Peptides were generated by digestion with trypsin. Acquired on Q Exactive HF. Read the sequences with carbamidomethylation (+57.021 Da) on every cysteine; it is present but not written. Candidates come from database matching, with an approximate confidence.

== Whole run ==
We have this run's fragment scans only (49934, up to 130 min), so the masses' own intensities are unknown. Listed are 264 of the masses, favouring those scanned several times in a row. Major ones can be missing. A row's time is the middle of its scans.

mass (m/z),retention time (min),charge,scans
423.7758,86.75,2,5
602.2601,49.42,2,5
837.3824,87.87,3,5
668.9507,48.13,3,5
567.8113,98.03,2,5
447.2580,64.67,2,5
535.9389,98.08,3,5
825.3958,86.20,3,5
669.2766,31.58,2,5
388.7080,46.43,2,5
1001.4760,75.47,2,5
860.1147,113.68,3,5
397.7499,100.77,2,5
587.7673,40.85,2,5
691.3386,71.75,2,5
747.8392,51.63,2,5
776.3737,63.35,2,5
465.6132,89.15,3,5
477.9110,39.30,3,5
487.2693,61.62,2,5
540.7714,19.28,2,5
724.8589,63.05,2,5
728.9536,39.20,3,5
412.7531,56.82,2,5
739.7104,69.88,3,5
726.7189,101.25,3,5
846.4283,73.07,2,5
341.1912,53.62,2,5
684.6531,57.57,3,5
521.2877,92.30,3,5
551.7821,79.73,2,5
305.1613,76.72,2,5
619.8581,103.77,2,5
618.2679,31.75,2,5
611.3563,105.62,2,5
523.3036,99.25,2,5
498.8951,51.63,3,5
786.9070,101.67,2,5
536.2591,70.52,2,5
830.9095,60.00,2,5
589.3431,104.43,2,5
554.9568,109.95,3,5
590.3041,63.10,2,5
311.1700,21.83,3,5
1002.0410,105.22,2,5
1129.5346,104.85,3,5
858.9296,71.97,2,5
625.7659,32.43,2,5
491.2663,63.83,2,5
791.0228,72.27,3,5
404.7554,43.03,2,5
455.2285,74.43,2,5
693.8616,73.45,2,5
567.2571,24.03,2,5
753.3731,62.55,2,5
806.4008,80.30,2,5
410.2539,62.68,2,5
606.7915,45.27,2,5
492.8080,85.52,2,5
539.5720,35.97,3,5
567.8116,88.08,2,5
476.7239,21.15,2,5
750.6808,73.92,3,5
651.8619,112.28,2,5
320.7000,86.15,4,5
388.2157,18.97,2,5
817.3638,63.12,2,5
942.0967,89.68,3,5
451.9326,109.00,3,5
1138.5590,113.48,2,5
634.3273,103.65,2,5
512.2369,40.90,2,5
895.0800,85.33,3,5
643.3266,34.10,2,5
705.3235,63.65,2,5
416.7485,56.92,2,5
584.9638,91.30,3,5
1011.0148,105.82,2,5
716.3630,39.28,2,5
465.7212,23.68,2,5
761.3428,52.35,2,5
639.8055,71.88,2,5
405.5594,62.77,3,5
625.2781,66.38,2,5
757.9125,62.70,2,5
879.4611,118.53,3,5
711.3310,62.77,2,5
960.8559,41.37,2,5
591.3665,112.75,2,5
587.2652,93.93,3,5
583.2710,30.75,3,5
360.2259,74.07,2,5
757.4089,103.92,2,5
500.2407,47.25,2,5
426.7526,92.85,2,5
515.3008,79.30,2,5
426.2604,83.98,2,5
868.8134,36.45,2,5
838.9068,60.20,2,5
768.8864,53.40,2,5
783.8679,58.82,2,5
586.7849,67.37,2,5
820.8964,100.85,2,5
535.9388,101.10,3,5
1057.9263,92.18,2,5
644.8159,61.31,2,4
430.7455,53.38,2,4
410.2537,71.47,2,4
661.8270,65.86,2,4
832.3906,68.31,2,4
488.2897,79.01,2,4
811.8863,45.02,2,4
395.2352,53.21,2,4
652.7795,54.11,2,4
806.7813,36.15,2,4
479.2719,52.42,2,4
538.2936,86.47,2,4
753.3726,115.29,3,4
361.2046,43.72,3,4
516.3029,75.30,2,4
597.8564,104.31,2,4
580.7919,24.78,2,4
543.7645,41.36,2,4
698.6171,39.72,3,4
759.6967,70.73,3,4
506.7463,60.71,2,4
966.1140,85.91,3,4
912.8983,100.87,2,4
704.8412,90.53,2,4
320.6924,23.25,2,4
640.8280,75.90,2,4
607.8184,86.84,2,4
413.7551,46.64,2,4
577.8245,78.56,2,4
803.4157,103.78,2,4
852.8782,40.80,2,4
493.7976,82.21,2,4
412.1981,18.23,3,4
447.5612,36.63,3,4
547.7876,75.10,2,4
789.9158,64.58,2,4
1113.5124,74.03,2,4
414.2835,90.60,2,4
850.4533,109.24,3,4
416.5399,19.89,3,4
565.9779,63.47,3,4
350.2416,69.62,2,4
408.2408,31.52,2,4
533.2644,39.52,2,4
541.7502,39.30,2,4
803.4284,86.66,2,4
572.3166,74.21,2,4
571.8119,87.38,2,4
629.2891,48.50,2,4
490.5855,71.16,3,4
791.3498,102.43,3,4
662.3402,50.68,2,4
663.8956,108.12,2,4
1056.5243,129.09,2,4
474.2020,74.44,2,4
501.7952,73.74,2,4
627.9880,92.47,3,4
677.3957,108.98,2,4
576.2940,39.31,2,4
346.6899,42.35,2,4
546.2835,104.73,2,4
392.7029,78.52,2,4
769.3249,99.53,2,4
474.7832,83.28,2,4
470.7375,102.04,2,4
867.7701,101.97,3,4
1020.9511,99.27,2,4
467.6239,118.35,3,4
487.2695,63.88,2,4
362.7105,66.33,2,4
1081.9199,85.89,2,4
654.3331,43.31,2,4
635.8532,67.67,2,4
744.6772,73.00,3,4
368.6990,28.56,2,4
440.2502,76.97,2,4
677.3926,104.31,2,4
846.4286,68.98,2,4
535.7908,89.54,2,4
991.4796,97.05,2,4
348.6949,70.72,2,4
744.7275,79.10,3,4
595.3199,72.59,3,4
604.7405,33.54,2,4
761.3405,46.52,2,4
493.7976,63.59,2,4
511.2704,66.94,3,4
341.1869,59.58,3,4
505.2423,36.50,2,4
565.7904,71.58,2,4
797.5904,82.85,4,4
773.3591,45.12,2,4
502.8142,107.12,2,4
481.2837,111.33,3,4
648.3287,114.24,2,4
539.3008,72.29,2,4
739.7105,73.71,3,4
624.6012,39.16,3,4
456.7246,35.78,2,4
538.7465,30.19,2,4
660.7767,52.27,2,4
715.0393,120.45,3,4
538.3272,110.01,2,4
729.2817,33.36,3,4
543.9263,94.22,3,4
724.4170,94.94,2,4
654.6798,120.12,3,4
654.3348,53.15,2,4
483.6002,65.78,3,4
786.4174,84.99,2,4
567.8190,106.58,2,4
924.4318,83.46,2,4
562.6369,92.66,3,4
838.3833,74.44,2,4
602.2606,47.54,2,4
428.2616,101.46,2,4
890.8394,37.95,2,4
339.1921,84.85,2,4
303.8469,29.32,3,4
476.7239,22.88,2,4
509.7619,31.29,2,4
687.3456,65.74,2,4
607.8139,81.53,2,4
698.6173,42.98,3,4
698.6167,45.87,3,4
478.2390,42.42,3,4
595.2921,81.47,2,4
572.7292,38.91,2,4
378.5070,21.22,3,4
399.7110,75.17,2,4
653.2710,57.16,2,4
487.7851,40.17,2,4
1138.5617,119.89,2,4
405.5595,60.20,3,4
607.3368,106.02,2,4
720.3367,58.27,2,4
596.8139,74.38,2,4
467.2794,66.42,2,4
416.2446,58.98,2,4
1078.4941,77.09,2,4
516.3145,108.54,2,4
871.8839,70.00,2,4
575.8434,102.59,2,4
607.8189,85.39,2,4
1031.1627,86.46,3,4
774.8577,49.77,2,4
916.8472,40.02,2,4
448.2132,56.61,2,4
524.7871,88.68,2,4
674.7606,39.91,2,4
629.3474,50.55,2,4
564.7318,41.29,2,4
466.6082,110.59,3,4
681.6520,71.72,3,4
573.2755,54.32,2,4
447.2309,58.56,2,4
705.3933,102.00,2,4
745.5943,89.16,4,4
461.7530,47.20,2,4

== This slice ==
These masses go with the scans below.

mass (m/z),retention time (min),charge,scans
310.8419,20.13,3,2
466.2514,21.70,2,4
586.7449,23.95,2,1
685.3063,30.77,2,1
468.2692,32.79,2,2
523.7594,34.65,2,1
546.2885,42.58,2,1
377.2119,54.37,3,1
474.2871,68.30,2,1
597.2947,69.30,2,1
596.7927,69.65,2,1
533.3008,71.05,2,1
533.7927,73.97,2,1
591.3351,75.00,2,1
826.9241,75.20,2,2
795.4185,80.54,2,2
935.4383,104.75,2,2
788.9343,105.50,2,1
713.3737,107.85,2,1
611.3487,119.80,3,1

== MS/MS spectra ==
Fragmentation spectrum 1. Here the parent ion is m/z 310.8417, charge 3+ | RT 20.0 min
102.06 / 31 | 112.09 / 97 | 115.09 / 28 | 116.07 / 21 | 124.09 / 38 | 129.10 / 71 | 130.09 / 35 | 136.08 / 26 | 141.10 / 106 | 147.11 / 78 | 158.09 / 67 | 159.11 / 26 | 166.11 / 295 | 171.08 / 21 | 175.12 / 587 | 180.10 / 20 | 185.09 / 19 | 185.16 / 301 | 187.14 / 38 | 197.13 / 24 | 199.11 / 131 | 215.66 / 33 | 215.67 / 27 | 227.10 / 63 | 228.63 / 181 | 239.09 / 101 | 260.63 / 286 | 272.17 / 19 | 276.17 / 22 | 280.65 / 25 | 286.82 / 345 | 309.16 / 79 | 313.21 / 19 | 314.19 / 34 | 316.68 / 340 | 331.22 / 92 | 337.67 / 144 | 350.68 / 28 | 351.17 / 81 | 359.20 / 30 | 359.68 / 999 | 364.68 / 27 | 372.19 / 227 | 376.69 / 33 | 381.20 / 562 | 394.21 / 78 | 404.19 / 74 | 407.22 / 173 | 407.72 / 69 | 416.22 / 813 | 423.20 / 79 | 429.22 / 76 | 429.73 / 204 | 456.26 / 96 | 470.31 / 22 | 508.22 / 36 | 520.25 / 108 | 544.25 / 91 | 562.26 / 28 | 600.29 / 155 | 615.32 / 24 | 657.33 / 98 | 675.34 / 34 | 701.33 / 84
Assigned peaks:
* 175.12 = y1
* 404.19 = y3
* 280.65 = y4^2
* 309.16 = y5^2
* 359.68 = y6^2
* 416.22 = y7^2
* 158.09 = y1-NH3
* 600.29 = y5-NH3
* 701.33 = y6-NH3
* 350.68 = y6-H2O^2
* 351.17 = y6-NH3^2
* 407.22 = y7-H2O^2
* 407.72 = y7-NH3^2
* 185.16 = a2
* 429.22 = internal TGRN
* 112.09 = Imm-R-NH3
Peptide: VLTGRNDR (prob. 99%)

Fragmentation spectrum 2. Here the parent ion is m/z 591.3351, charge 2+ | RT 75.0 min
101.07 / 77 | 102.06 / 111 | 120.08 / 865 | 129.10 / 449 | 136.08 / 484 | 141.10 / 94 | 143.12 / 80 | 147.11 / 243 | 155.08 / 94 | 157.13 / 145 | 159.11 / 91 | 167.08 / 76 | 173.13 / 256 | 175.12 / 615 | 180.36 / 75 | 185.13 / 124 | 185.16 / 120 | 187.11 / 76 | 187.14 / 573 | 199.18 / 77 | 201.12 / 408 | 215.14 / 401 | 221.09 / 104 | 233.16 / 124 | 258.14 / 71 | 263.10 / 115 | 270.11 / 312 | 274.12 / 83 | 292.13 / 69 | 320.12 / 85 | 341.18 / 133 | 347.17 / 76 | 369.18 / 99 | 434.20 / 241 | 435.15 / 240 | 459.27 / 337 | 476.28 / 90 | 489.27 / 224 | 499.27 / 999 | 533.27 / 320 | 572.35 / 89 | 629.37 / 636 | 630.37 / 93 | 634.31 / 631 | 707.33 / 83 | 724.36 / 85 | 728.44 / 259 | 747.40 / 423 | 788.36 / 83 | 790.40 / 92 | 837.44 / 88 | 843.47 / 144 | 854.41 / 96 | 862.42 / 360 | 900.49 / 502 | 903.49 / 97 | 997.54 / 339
Assigned peaks:
* 175.12 = y1
* 459.27 = y4
* 572.35 = y5
* 629.37 = y6
* 728.44 = y7
* 843.47 = y8
* 900.49 = y9
* 997.54 = y10
* 499.27 = y10^2
* 185.13 = b2
* 157.13 = a2
* 270.11 = internal PGD
* 369.18 = internal PGDV
* 101.07 = Imm-Q
Peptide: ALPGDVGLGQVR (prob. 99%)

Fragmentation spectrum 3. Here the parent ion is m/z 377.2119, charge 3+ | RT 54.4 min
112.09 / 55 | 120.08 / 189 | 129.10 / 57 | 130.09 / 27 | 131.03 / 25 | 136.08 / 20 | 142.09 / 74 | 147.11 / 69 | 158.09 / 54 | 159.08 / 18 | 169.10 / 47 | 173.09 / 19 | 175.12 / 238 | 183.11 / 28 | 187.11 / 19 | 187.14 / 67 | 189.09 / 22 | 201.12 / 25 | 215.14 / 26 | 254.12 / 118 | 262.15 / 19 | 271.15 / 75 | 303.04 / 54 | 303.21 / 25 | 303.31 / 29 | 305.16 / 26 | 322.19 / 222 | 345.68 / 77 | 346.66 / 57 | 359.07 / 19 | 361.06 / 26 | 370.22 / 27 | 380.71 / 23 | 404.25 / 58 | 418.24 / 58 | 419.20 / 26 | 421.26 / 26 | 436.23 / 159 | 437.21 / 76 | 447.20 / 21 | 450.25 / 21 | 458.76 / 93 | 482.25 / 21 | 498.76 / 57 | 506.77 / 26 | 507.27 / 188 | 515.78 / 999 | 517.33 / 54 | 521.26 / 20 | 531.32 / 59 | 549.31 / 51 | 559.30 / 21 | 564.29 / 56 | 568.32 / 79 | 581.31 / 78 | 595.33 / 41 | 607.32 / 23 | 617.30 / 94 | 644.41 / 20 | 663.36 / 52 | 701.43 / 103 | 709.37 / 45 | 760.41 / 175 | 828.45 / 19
Assigned peaks:
* 175.12 = y1
* 322.19 = y2
* 436.23 = y3
* 549.31 = y4
* 663.36 = y5
* 760.41 = y6
* 380.71 = y6^2
* 458.76 = y7^2
* 515.78 = y8^2
* 370.22 = b3
* 581.31 = b5
* 158.09 = y1-NH3
* 305.16 = y2-NH3
* 419.20 = y3-NH3
* 507.27 = y8-NH3^2
* 450.25 = b4-NH3
* 564.29 = b5-NH3
* 271.15 = internal NR
* 482.25 = internal NRPN
* 112.09 = Imm-R-NH3
* 120.08 = Imm-F
Peptide: VNRPNLNFR (prob. 99%)

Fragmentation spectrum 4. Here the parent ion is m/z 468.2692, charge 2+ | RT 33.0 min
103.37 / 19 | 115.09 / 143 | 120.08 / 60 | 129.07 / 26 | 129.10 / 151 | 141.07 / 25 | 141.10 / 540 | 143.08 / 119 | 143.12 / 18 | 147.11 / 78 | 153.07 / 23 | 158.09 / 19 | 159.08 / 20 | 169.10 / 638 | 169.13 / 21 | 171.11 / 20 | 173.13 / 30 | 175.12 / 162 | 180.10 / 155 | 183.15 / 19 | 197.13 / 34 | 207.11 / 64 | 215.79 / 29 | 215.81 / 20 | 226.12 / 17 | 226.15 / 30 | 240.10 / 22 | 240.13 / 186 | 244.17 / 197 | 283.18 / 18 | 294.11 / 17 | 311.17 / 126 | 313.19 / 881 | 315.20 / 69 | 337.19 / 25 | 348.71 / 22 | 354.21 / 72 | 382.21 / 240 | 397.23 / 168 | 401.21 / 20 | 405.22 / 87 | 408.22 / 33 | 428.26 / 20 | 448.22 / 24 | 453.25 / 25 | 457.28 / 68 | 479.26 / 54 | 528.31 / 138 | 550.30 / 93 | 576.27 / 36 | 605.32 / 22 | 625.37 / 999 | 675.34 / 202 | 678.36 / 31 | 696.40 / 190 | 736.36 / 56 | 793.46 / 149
Assigned peaks:
* 147.11 = y1
* 244.17 = y2
* 315.20 = y3
* 457.28 = y5
* 528.31 = y6
* 625.37 = y7
* 313.19 = y7^2
* 696.40 = y8
* 348.71 = y8^2
* 793.46 = y9
* 397.23 = y9^2
* 143.08 = b2
* 240.13 = b3
* 311.17 = b4
* 408.22 = b5
* 479.26 = b6
* 550.30 = b7
* 129.10 = y1-H2O
* 226.15 = y2-H2O
* 115.09 = a2
* 283.18 = a4
* 141.10 = internal AP-CO
* 169.10 = internal AP
* 337.19 = internal APAP
* 382.21 = internal PAAAA
Peptide: AAPAPAAAAPK (prob. 99%)

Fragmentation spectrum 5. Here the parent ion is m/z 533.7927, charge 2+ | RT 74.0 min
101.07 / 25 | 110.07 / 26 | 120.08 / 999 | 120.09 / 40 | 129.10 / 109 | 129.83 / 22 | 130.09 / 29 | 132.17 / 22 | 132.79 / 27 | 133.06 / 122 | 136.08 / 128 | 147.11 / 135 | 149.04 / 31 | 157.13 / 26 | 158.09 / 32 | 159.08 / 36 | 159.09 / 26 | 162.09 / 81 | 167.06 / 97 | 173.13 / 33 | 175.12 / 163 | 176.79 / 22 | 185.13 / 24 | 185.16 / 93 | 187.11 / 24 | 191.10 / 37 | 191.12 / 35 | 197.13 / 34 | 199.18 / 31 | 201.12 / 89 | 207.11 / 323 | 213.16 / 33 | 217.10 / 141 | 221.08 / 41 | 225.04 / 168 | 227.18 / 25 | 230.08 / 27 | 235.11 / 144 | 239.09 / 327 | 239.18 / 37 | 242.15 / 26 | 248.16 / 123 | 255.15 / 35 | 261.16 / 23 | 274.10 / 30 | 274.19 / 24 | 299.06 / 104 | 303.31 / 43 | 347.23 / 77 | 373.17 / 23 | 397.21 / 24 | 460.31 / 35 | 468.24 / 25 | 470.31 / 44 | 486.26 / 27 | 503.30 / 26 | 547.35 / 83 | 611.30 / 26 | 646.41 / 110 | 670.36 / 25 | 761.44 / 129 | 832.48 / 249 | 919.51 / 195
Assigned peaks:
* 147.11 = y1
* 248.16 = y2
* 347.23 = y3
* 460.31 = y4
* 547.35 = y5
* 646.41 = y6
* 761.44 = y7
* 832.48 = y8
* 919.51 = y9
* 235.11 = b2
* 129.10 = y1-H2O
* 130.09 = y1-NH3
* 217.10 = b2-H2O
* 207.11 = a2
* 159.08 = internal SA
* 173.13 = internal SL-CO
* 185.16 = internal LV-CO
* 187.11 = internal VS
* 201.12 = internal SL
* 213.16 = internal LV
* 274.10 = internal SAN[Deamidated]
* 120.08 = Imm-F
Peptide: FSAN[Deamidated]VSLVTK (prob. 99%)

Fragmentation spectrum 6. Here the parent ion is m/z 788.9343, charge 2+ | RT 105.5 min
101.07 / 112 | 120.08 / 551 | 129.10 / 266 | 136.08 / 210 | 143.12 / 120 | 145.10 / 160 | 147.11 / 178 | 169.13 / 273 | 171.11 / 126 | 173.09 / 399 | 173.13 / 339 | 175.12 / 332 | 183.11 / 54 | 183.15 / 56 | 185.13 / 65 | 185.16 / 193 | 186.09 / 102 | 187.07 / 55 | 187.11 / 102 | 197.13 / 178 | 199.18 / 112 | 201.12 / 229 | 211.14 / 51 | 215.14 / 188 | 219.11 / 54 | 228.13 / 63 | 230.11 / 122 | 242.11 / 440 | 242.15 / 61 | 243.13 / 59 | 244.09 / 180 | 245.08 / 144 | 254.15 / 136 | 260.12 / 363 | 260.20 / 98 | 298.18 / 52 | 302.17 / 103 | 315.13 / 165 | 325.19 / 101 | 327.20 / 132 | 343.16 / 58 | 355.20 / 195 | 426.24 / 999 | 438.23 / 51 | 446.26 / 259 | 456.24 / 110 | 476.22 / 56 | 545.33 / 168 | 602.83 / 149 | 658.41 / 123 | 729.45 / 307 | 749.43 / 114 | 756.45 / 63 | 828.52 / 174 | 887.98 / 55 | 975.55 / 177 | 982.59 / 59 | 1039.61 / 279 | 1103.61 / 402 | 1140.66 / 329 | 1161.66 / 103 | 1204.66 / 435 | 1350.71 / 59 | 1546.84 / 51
Assigned peaks:
* 147.11 = y1
* 260.20 = y2
* 446.26 = y4
* 545.33 = y5
* 658.41 = y6
* 729.45 = y7
* 828.52 = y8
* 975.55 = y9
* 1103.61 = y11
* 1204.66 = y12
* 602.83 = y12^2
* 173.09 = b2
* 260.12 = b3
* 129.10 = y1-H2O
* 982.59 = y10-CH4SO
* 1039.61 = y11-CH4SO
* 1140.66 = y12-CH4SO
* 242.11 = b3-H2O
* 355.20 = b4-H2O
* 456.24 = b5-H2O
* 145.10 = a2
* 230.11 = internal TGA
* 302.17 = internal SIT
Peptide: TASITGAM[Oxidation]VALVDALK (prob. 99%)

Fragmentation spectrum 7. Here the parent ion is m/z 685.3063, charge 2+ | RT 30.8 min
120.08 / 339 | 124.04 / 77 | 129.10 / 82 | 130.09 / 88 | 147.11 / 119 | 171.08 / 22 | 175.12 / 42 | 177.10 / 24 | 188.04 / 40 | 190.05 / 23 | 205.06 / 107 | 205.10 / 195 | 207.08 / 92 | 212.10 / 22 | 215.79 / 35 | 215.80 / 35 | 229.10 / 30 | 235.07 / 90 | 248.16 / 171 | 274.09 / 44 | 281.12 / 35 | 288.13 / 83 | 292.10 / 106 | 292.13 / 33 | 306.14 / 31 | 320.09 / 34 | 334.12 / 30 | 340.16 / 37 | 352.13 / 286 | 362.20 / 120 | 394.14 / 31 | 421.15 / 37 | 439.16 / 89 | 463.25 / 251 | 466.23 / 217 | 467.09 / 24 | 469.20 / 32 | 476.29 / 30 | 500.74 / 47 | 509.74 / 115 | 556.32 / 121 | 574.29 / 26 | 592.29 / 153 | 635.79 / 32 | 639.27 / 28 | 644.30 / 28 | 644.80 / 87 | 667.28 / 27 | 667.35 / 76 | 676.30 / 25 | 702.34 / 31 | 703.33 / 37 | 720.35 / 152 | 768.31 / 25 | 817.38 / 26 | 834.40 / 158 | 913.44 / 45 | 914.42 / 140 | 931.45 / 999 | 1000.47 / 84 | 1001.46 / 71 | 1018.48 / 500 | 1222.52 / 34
Assigned peaks:
* 147.11 = y1
* 248.16 = y2
* 362.20 = y3
* 463.25 = y4
* 592.29 = y5
* 720.35 = y6
* 834.40 = y7
* 931.45 = y8
* 466.23 = y8^2
* 1018.48 = y9
* 509.74 = y9^2
* 205.10 = b2
* 352.13 = b3
* 439.16 = b4
* 129.10 = y1-H2O
* 130.09 = y1-NH3
* 574.29 = y5-H2O
* 702.34 = y6-H2O
* 703.33 = y6-NH3
* 817.38 = y7-NH3
* 913.44 = y8-H2O
* 914.42 = y8-NH3
* 1000.47 = y9-H2O
* 1001.46 = y9-NH3
* 500.74 = y9-H2O^2
* 288.13 = b3-CH4SO
* 334.12 = b3-H2O
* 421.15 = b4-H2O
* 177.10 = a2
* 676.30 = parent-H2O^2
* 205.06 = internal GM[Oxidation]
* 207.08 = internal M[Oxidation]S-CO
* 212.10 = internal PN
* 235.07 = internal M[Oxidation]S
* 274.09 = internal GM[Oxidation]S-H2O
* 292.10 = internal GM[Oxidation]S
* 340.16 = internal PNQ
* 469.20 = internal PNQE
* 120.08 = Imm-F
Peptide: FGM[Oxidation]SPNQETNTK (prob. 99%)

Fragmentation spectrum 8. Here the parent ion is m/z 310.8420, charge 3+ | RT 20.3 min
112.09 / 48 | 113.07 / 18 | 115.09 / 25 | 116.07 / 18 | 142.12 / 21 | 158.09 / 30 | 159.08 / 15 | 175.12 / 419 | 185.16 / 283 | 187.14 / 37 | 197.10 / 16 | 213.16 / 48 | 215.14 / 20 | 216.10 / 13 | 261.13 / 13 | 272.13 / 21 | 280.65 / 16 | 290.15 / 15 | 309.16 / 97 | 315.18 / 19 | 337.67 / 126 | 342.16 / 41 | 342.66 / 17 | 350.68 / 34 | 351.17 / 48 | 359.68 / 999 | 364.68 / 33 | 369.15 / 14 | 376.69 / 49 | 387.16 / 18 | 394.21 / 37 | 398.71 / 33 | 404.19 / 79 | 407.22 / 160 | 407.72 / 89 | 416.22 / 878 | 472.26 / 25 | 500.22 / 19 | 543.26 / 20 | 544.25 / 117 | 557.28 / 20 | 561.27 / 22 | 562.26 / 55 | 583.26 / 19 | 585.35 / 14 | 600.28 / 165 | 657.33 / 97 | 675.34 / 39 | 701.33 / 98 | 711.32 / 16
The same precursor as scan 1 and at about the same time. Recurring here: that scan's y1, y3, y4^2, y5^2, y6^2 and y7^2.
Assigned peaks:
* 175.12 = y1
* 290.15 = y2
* 404.19 = y3
* 280.65 = y4^2
* 309.16 = y5^2
* 359.68 = y6^2
* 416.22 = y7^2
* 213.16 = b2
* 158.09 = y1-NH3
* 272.13 = y2-H2O
* 387.16 = y3-NH3
* 543.26 = y4-NH3
* 600.28 = y5-NH3
* 701.33 = y6-NH3
* 350.68 = y6-H2O^2
* 351.17 = y6-NH3^2
* 407.22 = y7-H2O^2
* 407.72 = y7-NH3^2
* 185.16 = a2
* 159.08 = internal TG
* 187.14 = internal LT-CO
* 215.14 = internal LT
* 315.18 = internal TGR
* 112.09 = Imm-R-NH3
Peptide: VLTGRNDR (prob. 99%)

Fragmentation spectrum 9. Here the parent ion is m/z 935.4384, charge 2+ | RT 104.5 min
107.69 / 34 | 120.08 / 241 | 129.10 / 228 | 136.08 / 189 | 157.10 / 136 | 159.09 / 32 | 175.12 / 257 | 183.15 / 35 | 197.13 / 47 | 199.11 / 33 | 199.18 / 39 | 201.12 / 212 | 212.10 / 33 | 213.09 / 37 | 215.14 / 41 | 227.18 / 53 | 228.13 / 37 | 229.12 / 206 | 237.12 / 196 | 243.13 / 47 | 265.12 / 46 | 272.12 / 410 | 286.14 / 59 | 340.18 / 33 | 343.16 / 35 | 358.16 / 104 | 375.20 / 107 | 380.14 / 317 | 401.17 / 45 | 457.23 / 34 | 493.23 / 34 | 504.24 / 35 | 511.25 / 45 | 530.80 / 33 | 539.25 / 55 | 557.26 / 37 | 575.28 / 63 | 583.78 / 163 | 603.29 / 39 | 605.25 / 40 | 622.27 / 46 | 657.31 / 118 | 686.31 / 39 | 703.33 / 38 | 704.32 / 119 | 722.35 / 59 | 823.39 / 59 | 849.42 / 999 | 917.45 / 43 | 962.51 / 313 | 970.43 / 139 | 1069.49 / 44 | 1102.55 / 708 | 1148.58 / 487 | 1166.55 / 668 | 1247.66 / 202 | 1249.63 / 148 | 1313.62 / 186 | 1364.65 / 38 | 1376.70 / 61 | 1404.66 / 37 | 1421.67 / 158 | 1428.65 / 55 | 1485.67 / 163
Assigned peaks:
* 175.12 = y1
* 375.20 = y3
* 504.24 = y4
* 575.28 = y5
* 722.35 = y6
* 823.39 = y7
* 970.43 = y8
* 1069.49 = y9
* 1166.55 = y10
* 583.78 = y10^2
* 1313.62 = y11
* 657.31 = y11^2
* 1428.65 = y12
* 1485.67 = y13
* 157.10 = b2
* 272.12 = b3
* 557.26 = b6
* 704.32 = b7
* 1102.55 = y10-CH4SO
* 1249.63 = y11-CH4SO
* 1364.65 = y12-CH4SO
* 1421.67 = y13-CH4SO
* 539.25 = b6-H2O
* 686.31 = b7-H2O
* 129.10 = a2
* 286.14 = internal DLG
* 401.17 = internal DLGD
* 120.08 = Imm-F
Peptide: GVDLGDFPVM[Oxidation]TFAEAER (prob. 99%)

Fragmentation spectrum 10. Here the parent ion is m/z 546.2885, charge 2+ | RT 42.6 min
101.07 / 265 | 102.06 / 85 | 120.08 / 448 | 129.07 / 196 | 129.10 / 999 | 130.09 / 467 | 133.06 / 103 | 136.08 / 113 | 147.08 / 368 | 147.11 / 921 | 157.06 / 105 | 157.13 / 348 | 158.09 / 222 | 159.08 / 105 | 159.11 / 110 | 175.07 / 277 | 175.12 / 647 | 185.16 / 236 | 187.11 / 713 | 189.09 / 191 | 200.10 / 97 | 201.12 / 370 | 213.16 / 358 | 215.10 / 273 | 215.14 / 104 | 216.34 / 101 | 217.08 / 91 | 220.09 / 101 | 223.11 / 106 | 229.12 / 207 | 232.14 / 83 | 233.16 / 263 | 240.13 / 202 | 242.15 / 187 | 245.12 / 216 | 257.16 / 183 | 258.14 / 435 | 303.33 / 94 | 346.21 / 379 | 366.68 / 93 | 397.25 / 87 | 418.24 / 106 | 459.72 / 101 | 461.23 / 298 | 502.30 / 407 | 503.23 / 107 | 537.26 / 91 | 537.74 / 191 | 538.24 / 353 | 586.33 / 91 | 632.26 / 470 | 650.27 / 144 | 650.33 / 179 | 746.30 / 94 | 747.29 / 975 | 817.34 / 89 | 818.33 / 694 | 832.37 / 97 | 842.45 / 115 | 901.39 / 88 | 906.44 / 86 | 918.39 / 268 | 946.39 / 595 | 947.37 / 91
Assigned peaks: no assignments
Peptide: not identified

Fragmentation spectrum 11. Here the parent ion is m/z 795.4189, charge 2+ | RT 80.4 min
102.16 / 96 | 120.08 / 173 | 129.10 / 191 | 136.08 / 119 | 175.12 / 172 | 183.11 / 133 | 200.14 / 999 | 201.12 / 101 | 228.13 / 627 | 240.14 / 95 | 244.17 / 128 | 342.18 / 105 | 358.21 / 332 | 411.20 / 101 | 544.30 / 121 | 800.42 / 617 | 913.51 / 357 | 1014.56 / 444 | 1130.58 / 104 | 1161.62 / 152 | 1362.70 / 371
Assigned peaks:
* 244.17 = y2
* 358.21 = y3
* 544.30 = y5
* 800.42 = y8
* 913.51 = y9
* 1014.56 = y10
* 1161.62 = y11
* 1362.70 = y13
* 228.13 = b2
* 342.18 = b3
* 129.10 = y1-H2O
* 411.20 = b4-H2O
* 200.14 = a2
* 120.08 = Imm-F
Peptide: NINSFTLGAQSVNPK (prob. 99%)

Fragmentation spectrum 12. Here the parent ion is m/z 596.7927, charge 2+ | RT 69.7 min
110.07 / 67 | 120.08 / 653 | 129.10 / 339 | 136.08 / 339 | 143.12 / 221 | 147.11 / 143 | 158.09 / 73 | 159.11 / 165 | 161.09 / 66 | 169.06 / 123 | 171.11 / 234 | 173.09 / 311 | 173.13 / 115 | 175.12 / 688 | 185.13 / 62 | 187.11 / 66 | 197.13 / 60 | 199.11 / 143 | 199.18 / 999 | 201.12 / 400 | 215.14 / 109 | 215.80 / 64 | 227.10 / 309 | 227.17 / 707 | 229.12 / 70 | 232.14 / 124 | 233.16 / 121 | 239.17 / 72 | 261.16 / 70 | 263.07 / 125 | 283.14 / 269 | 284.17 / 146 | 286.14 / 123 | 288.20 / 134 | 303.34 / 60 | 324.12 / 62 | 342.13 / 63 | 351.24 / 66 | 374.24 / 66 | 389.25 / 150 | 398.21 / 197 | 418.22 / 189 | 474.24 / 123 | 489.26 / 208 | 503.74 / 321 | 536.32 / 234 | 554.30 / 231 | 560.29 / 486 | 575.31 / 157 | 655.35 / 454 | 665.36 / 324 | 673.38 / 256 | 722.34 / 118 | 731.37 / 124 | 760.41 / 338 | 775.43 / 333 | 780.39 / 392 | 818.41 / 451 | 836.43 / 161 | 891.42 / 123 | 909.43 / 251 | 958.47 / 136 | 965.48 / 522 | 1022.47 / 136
Assigned peaks:
* 175.12 = y1
* 232.14 = y2
* 418.22 = y3
* 489.26 = y4
* 560.29 = y5
* 673.38 = y6
* 760.41 = y7
* 1022.47 = y9
* 171.11 = b2
* 286.14 = b3
* 158.09 = y1-NH3
* 958.47 = y9-CH4SO
* 143.12 = a2
Peptide: VADM[Oxidation]SLAAWGR (prob. 99%)

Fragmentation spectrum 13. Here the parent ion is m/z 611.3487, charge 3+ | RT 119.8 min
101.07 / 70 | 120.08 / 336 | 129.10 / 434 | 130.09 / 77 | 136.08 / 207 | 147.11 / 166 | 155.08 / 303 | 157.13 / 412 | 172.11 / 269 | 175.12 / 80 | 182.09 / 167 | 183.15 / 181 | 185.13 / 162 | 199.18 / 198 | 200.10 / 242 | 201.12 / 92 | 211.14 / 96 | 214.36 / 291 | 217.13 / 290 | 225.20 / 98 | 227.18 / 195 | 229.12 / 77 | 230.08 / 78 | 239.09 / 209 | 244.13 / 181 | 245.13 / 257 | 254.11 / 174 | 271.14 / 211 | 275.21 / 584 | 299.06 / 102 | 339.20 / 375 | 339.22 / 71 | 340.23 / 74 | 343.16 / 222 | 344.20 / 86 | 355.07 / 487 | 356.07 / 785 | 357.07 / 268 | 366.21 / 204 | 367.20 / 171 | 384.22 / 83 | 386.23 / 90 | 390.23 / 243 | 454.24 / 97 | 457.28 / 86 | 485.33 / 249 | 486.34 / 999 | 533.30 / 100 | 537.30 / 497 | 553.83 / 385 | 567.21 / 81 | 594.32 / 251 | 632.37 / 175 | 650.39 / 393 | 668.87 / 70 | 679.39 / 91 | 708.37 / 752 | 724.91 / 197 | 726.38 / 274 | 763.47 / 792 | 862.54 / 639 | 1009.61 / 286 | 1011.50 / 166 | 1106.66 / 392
Assigned peaks:
* 147.11 = y1
* 275.21 = y2
* 390.23 = y3
* 537.30 = y4
* 650.39 = y5
* 763.47 = y6
* 862.54 = y7
* 1009.61 = y8
* 1106.66 = y9
* 553.83 = y9^2
* 724.91 = y12^2
* 200.10 = b2
* 271.14 = b3
* 384.22 = b4
* 726.38 = b7
* 129.10 = y1-H2O
* 130.09 = y1-NH3
* 632.37 = y5-H2O
* 182.09 = b2-H2O
* 254.11 = b3-NH3
* 366.21 = b4-H2O
* 367.20 = b4-NH3
* 594.32 = b6-H2O
* 708.37 = b7-H2O
* 101.07 = a1
* 172.11 = a2
* 157.13 = internal AI-CO
* 185.13 = internal AI
* 199.18 = internal IL-CO
* 201.12 = internal LD-CO
* 217.13 = internal PF-CO
* 227.18 = internal IL
* 229.12 = internal LD
* 230.08 = internal DN
* 244.13 = internal DK
* 245.13 = internal PF
* 343.16 = internal LDN
* 344.20 = internal PFV
* 457.28 = internal PFVL
* 120.08 = Imm-F
Peptide: QAAILDNPFVLLFDKK (prob. 99%)

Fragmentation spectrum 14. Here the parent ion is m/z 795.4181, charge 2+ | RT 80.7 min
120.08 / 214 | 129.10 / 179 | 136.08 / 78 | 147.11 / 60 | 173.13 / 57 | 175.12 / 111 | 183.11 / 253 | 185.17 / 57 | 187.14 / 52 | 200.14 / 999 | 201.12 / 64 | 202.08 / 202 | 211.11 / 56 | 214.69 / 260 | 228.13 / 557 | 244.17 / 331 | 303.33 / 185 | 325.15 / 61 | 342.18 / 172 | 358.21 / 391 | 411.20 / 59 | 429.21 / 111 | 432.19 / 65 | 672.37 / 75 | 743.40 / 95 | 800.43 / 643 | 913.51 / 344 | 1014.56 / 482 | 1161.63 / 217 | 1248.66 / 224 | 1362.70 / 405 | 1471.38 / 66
The same precursor as scan 11 and at about the same time. The peaks in common include that scan's b3, y2, y3, y8, y9, y10, y11 and y13.
Assigned peaks:
* 147.11 = y1
* 244.17 = y2
* 358.21 = y3
* 672.37 = y6
* 743.40 = y7
* 800.43 = y8
* 913.51 = y9
* 1014.56 = y10
* 1161.63 = y11
* 1248.66 = y12
* 1362.70 = y13
* 228.13 = b2
* 342.18 = b3
* 429.21 = b4
* 129.10 = y1-H2O
* 211.11 = b2-NH3
* 325.15 = b3-NH3
* 411.20 = b4-H2O
* 200.14 = a2
* 202.08 = internal NS
* 120.08 = Imm-F
Peptide: NINSFTLGAQSVNPK (prob. 99%)

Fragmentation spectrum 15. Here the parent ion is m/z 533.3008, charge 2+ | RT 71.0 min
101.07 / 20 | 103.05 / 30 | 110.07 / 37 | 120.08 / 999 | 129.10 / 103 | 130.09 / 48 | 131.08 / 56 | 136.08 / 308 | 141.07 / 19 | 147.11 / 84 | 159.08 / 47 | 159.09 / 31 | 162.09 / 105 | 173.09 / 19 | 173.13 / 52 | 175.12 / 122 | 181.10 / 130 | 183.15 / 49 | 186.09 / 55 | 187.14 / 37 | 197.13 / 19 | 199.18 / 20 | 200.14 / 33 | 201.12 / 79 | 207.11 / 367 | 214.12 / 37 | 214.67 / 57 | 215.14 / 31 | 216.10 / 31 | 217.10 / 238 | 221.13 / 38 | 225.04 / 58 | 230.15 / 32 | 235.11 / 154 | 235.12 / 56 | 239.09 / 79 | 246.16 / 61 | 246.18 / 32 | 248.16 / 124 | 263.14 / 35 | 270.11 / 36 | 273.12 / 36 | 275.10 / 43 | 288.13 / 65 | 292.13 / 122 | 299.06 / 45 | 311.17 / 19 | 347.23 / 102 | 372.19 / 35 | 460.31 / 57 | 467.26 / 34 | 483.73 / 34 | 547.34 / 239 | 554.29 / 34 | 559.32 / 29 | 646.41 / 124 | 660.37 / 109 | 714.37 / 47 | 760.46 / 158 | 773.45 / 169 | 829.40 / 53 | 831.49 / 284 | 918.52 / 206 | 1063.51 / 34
Compared with scan 5, the neutral mass is about 0.98 Da lighter. Recurring here: that scan's b2, y1, y2, y3, y4, y5 and y6. Moved by the same mass: scan 5's y7 to 760.46, y8 to 831.49, y9 to 918.52.
Assigned peaks:
* 147.11 = y1
* 248.16 = y2
* 347.23 = y3
* 460.31 = y4
* 547.34 = y5
* 646.41 = y6
* 760.46 = y7
* 831.49 = y8
* 918.52 = y9
* 235.11 = b2
* 129.10 = y1-H2O
* 130.09 = y1-NH3
* 230.15 = y2-H2O
* 217.10 = b2-H2O
* 288.13 = b3-H2O
* 207.11 = a2
* 131.08 = internal SA-CO
* 141.07 = internal SA-H2O
* 159.08 = internal SA
* 173.13 = internal SL-CO
* 186.09 = internal AN
* 201.12 = internal SL
* 214.12 = internal NV
* 273.12 = internal SAN
* 372.19 = internal SANV
* 120.08 = Imm-F
Peptide: FSANVSLVTK (prob. 99%)

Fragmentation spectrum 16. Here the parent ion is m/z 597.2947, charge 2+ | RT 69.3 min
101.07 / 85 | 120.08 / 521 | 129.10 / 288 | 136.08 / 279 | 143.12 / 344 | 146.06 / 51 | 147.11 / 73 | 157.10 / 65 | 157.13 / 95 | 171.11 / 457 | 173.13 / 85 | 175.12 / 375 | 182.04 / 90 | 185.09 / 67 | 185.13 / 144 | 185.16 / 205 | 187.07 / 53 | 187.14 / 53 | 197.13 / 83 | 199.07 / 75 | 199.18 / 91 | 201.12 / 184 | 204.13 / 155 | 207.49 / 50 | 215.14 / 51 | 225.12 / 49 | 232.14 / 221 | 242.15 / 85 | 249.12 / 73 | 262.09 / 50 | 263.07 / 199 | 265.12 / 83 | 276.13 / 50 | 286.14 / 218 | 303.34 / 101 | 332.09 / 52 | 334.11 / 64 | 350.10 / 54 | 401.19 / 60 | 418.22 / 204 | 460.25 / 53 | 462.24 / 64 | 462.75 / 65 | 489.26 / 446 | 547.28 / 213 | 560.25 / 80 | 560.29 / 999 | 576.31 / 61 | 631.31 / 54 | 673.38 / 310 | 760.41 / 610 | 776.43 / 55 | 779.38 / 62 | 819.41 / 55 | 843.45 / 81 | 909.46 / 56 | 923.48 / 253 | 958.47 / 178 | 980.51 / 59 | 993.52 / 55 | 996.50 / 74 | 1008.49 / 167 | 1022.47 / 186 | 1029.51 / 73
Assigned peaks:
* 175.12 = y1
* 232.14 = y2
* 418.22 = y3
* 489.26 = y4
* 560.29 = y5
* 673.38 = y6
* 760.41 = y7
* 1022.47 = y9
* 171.11 = b2
* 286.14 = b3
* 401.19 = y3-NH3
* 843.45 = y8-CH4SO
* 958.47 = y9-CH4SO
* 1029.51 = y10-CH4SO
* 143.12 = a2
* 157.13 = internal LA-CO
* 173.13 = internal SL-CO
* 185.13 = internal LA
* 187.07 = internal AD
* 201.12 = internal SL
* 263.07 = internal DM[Oxidation]
* 332.09 = internal DM[Oxidation]S-H2O
* 334.11 = internal ADM[Oxidation]
* 350.10 = internal DM[Oxidation]S
Peptide: VADM[Oxidation]SLAAWGR selected as M+1 (prob. 99%)

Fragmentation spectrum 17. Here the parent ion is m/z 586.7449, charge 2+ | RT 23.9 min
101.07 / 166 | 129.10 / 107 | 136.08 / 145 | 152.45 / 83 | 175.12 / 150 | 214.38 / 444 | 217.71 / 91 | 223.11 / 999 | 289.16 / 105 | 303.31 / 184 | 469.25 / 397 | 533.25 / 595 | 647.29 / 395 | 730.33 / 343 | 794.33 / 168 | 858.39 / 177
Assigned peaks:
* 175.12 = y1
* 289.16 = y2
* 533.25 = y4
* 647.29 = y5
* 794.33 = y6
* 469.25 = y4-CH4SO
* 730.33 = y6-CH4SO
* 858.39 = y7-CH4SO
* 223.11 = a2
* 101.07 = Imm-Q
* 136.08 = Imm-Y
Peptide: SYQM[Oxidation]NPM[Oxidation]NR (prob. 99%)

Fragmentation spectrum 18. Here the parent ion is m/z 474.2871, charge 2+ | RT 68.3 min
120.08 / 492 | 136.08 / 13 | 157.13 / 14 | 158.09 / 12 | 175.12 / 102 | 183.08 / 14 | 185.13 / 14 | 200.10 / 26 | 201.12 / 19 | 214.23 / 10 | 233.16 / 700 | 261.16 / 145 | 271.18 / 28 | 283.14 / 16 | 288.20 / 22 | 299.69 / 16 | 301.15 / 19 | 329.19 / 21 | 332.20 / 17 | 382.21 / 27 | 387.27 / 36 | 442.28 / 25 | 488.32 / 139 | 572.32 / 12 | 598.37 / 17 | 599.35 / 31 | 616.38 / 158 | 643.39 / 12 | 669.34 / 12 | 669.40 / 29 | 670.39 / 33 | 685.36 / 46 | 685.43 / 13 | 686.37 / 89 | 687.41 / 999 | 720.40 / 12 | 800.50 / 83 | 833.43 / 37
Assigned peaks:
* 175.12 = y1
* 288.20 = y2
* 387.27 = y3
* 488.32 = y4
* 616.38 = y5
* 687.41 = y6
* 800.50 = y7
* 261.16 = b2
* 332.20 = b3
* 158.09 = y1-NH3
* 271.18 = y2-NH3
* 598.37 = y5-H2O
* 599.35 = y5-NH3
* 299.69 = y5-H2O^2
* 669.40 = y6-H2O
* 670.39 = y6-NH3
* 233.16 = a2
* 157.13 = internal IA-CO
* 185.13 = internal IA
* 200.10 = internal AQ
* 201.12 = internal TV
* 283.14 = internal AQT-H2O
* 301.15 = internal AQT
* 120.08 = Imm-F
Peptide: FIAQTVIR (prob. 99%)

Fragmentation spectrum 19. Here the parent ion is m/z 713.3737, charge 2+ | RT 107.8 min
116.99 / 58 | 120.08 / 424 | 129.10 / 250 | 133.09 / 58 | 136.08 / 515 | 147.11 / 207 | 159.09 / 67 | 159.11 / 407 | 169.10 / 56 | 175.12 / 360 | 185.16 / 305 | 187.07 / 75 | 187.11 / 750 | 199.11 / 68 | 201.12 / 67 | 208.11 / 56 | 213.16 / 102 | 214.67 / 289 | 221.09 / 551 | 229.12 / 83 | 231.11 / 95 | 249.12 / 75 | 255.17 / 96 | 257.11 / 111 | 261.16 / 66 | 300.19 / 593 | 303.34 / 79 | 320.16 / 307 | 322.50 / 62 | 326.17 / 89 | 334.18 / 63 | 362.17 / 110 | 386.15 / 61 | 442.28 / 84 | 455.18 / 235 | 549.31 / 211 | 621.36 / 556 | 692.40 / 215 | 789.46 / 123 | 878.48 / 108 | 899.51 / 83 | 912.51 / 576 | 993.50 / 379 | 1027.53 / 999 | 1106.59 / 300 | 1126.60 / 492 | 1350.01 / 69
Assigned peaks:
* 147.11 = y1
* 621.36 = y5
* 692.40 = y6
* 878.48 = y7
* 993.50 = y8
* 1106.59 = y9
* 221.09 = b2
* 320.16 = b3
* 129.10 = y1-H2O
* 362.17 = internal PTY
* 136.08 = Imm-Y
* 159.09 = Imm-W
Peptide: YGVLDWAPTYLK (prob. 99%)

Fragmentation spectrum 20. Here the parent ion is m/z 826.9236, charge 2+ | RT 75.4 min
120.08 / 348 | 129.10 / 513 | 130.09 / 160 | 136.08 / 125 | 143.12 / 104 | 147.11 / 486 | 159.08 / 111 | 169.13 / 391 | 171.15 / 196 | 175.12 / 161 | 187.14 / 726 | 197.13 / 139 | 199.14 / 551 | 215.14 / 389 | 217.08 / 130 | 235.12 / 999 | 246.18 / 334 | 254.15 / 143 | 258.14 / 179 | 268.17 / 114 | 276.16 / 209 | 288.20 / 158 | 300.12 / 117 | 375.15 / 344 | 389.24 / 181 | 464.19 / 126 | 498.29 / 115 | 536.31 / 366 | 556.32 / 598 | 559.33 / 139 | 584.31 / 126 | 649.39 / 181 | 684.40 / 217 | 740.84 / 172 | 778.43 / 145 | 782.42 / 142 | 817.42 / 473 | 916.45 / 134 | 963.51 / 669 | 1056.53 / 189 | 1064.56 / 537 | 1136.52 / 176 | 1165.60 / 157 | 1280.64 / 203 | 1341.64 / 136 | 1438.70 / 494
Assigned peaks:
* 147.11 = y1
* 276.16 = y2
* 389.24 = y3
* 536.31 = y4
* 649.39 = y5
* 778.43 = y6
* 963.51 = y8
* 1064.56 = y9
* 1165.60 = y10
* 1280.64 = y11
* 1438.70 = y13
* 215.14 = b2
* 129.10 = y1-H2O
* 130.09 = y1-NH3
* 258.14 = y2-H2O
* 197.13 = b2-H2O
* 254.15 = b3-H2O
* 187.14 = a2
* 159.08 = internal TG
* 217.08 = internal TN[Deamidated]
* 375.15 = internal TGTN[Deamidated]
* 120.08 = Imm-F
Peptide: ITGTN[Deamidated]TTGQEIFIEK (prob. 90%)

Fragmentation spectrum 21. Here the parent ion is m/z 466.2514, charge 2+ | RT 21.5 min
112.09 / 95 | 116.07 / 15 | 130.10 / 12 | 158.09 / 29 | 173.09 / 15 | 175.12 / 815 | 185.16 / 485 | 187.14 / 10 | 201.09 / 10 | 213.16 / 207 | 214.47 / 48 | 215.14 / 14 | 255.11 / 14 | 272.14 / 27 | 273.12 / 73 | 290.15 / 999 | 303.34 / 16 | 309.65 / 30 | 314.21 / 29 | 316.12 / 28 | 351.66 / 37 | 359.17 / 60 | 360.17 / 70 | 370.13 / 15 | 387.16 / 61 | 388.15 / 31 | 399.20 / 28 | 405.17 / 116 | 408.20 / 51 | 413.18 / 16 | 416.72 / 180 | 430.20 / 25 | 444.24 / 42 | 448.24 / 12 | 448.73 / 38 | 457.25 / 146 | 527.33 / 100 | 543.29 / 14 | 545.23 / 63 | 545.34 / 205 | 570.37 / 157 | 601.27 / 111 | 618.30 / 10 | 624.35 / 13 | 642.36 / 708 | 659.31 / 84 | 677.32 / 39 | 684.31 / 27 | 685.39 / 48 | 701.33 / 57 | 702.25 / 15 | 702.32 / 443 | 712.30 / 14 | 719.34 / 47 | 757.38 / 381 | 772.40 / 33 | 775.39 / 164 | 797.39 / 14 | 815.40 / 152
Relative to scan 8, the neutral mass is about 0.98 Da heavier. Recurring here: scan 8's b2, y1 and y2. Shifted by that mass, divided by the ion's charge: that scan's y3 to 405.17, y5^2 to 309.65, y6^2 to 360.17, y7^2 to 416.72.
Assigned peaks:
* 175.12 = y1
* 290.15 = y2
* 405.17 = y3
* 618.30 = y5
* 309.65 = y5^2
* 719.34 = y6
* 360.17 = y6^2
* 416.72 = y7^2
* 213.16 = b2
* 314.21 = b3
* 527.33 = b5
* 642.36 = b6
* 757.38 = b7
* 158.09 = y1-NH3
* 272.14 = y2-H2O
* 273.12 = y2-NH3
* 387.16 = y3-H2O
* 388.15 = y3-NH3
* 601.27 = y5-NH3
* 701.33 = y6-H2O
* 702.32 = y6-NH3
* 351.66 = y6-NH3^2
* 815.40 = y7-NH3
* 408.20 = y7-NH3^2
* 624.35 = b6-H2O
* 185.16 = a2
* 457.25 = parent-H2O^2
* 187.14 = internal LT-CO
* 215.14 = internal LT
* 430.20 = internal TGRN[Deamidated]
* 112.09 = Imm-R-NH3
Peptide: VLTGRN[Deamidated]DR (prob. 99%)

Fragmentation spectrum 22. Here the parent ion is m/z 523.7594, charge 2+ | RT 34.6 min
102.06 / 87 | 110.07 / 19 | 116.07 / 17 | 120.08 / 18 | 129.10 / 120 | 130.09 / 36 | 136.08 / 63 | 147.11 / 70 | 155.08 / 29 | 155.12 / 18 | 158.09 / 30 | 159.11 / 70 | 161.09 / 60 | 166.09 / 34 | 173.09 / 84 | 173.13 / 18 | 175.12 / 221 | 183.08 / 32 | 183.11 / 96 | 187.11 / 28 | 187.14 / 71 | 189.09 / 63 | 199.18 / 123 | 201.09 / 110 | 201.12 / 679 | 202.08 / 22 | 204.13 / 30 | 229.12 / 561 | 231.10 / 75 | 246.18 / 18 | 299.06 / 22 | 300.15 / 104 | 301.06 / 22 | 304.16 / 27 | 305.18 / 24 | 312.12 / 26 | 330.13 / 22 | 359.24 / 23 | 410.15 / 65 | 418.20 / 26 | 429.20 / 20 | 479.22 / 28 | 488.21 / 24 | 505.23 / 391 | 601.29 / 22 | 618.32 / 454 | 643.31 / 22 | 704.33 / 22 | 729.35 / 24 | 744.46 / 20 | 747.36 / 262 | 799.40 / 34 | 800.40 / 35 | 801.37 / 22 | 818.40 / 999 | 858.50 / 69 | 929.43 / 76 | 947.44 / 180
Assigned peaks:
* 175.12 = y1
* 304.16 = y2
* 418.20 = y3
* 505.23 = y4
* 618.32 = y5
* 747.36 = y6
* 818.40 = y7
* 947.44 = y8
* 229.12 = b2
* 300.15 = b3
* 429.20 = b4
* 158.09 = y1-NH3
* 488.21 = y4-NH3
* 601.29 = y5-NH3
* 729.35 = y6-H2O
* 801.37 = y7-NH3
* 929.43 = y8-H2O
* 201.12 = a2
* 173.09 = internal EA-CO
* 183.08 = internal EA-H2O
* 201.09 = internal EA
* 202.08 = internal SN
* 312.12 = internal EAE-H2O
* 330.13 = internal EAE
* 102.06 = Imm-E
Peptide: VEAELSNER (prob. 99%)

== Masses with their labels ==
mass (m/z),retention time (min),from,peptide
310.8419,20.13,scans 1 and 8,VLTGRNDR
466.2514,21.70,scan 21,VLTGRN[Deamidated]DR
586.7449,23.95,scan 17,SYQM[Oxidation]NPM[Oxidation]NR
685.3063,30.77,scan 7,FGM[Oxidation]SPNQETNTK
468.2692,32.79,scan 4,AAPAPAAAAPK
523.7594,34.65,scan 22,VEAELSNER
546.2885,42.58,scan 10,unknown
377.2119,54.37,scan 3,VNRPNLNFR
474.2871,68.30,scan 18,FIAQTVIR
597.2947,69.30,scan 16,VADM[Oxidation]SLAAWGR selected as M+1
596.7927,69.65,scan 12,VADM[Oxidation]SLAAWGR
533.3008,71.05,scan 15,FSANVSLVTK
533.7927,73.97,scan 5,FSAN[Deamidated]VSLVTK
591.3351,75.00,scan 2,ALPGDVGLGQVR
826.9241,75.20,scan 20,ITGTN[Deamidated]TTGQEIFIEK
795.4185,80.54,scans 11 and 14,NINSFTLGAQSVNPK
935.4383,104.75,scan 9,GVDLGDFPVM[Oxidation]TFAEAER
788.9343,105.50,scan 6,TASITGAM[Oxidation]VALVDALK
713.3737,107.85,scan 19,YGVLDWAPTYLK
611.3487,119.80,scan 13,QAAILDNPFVLLFDKK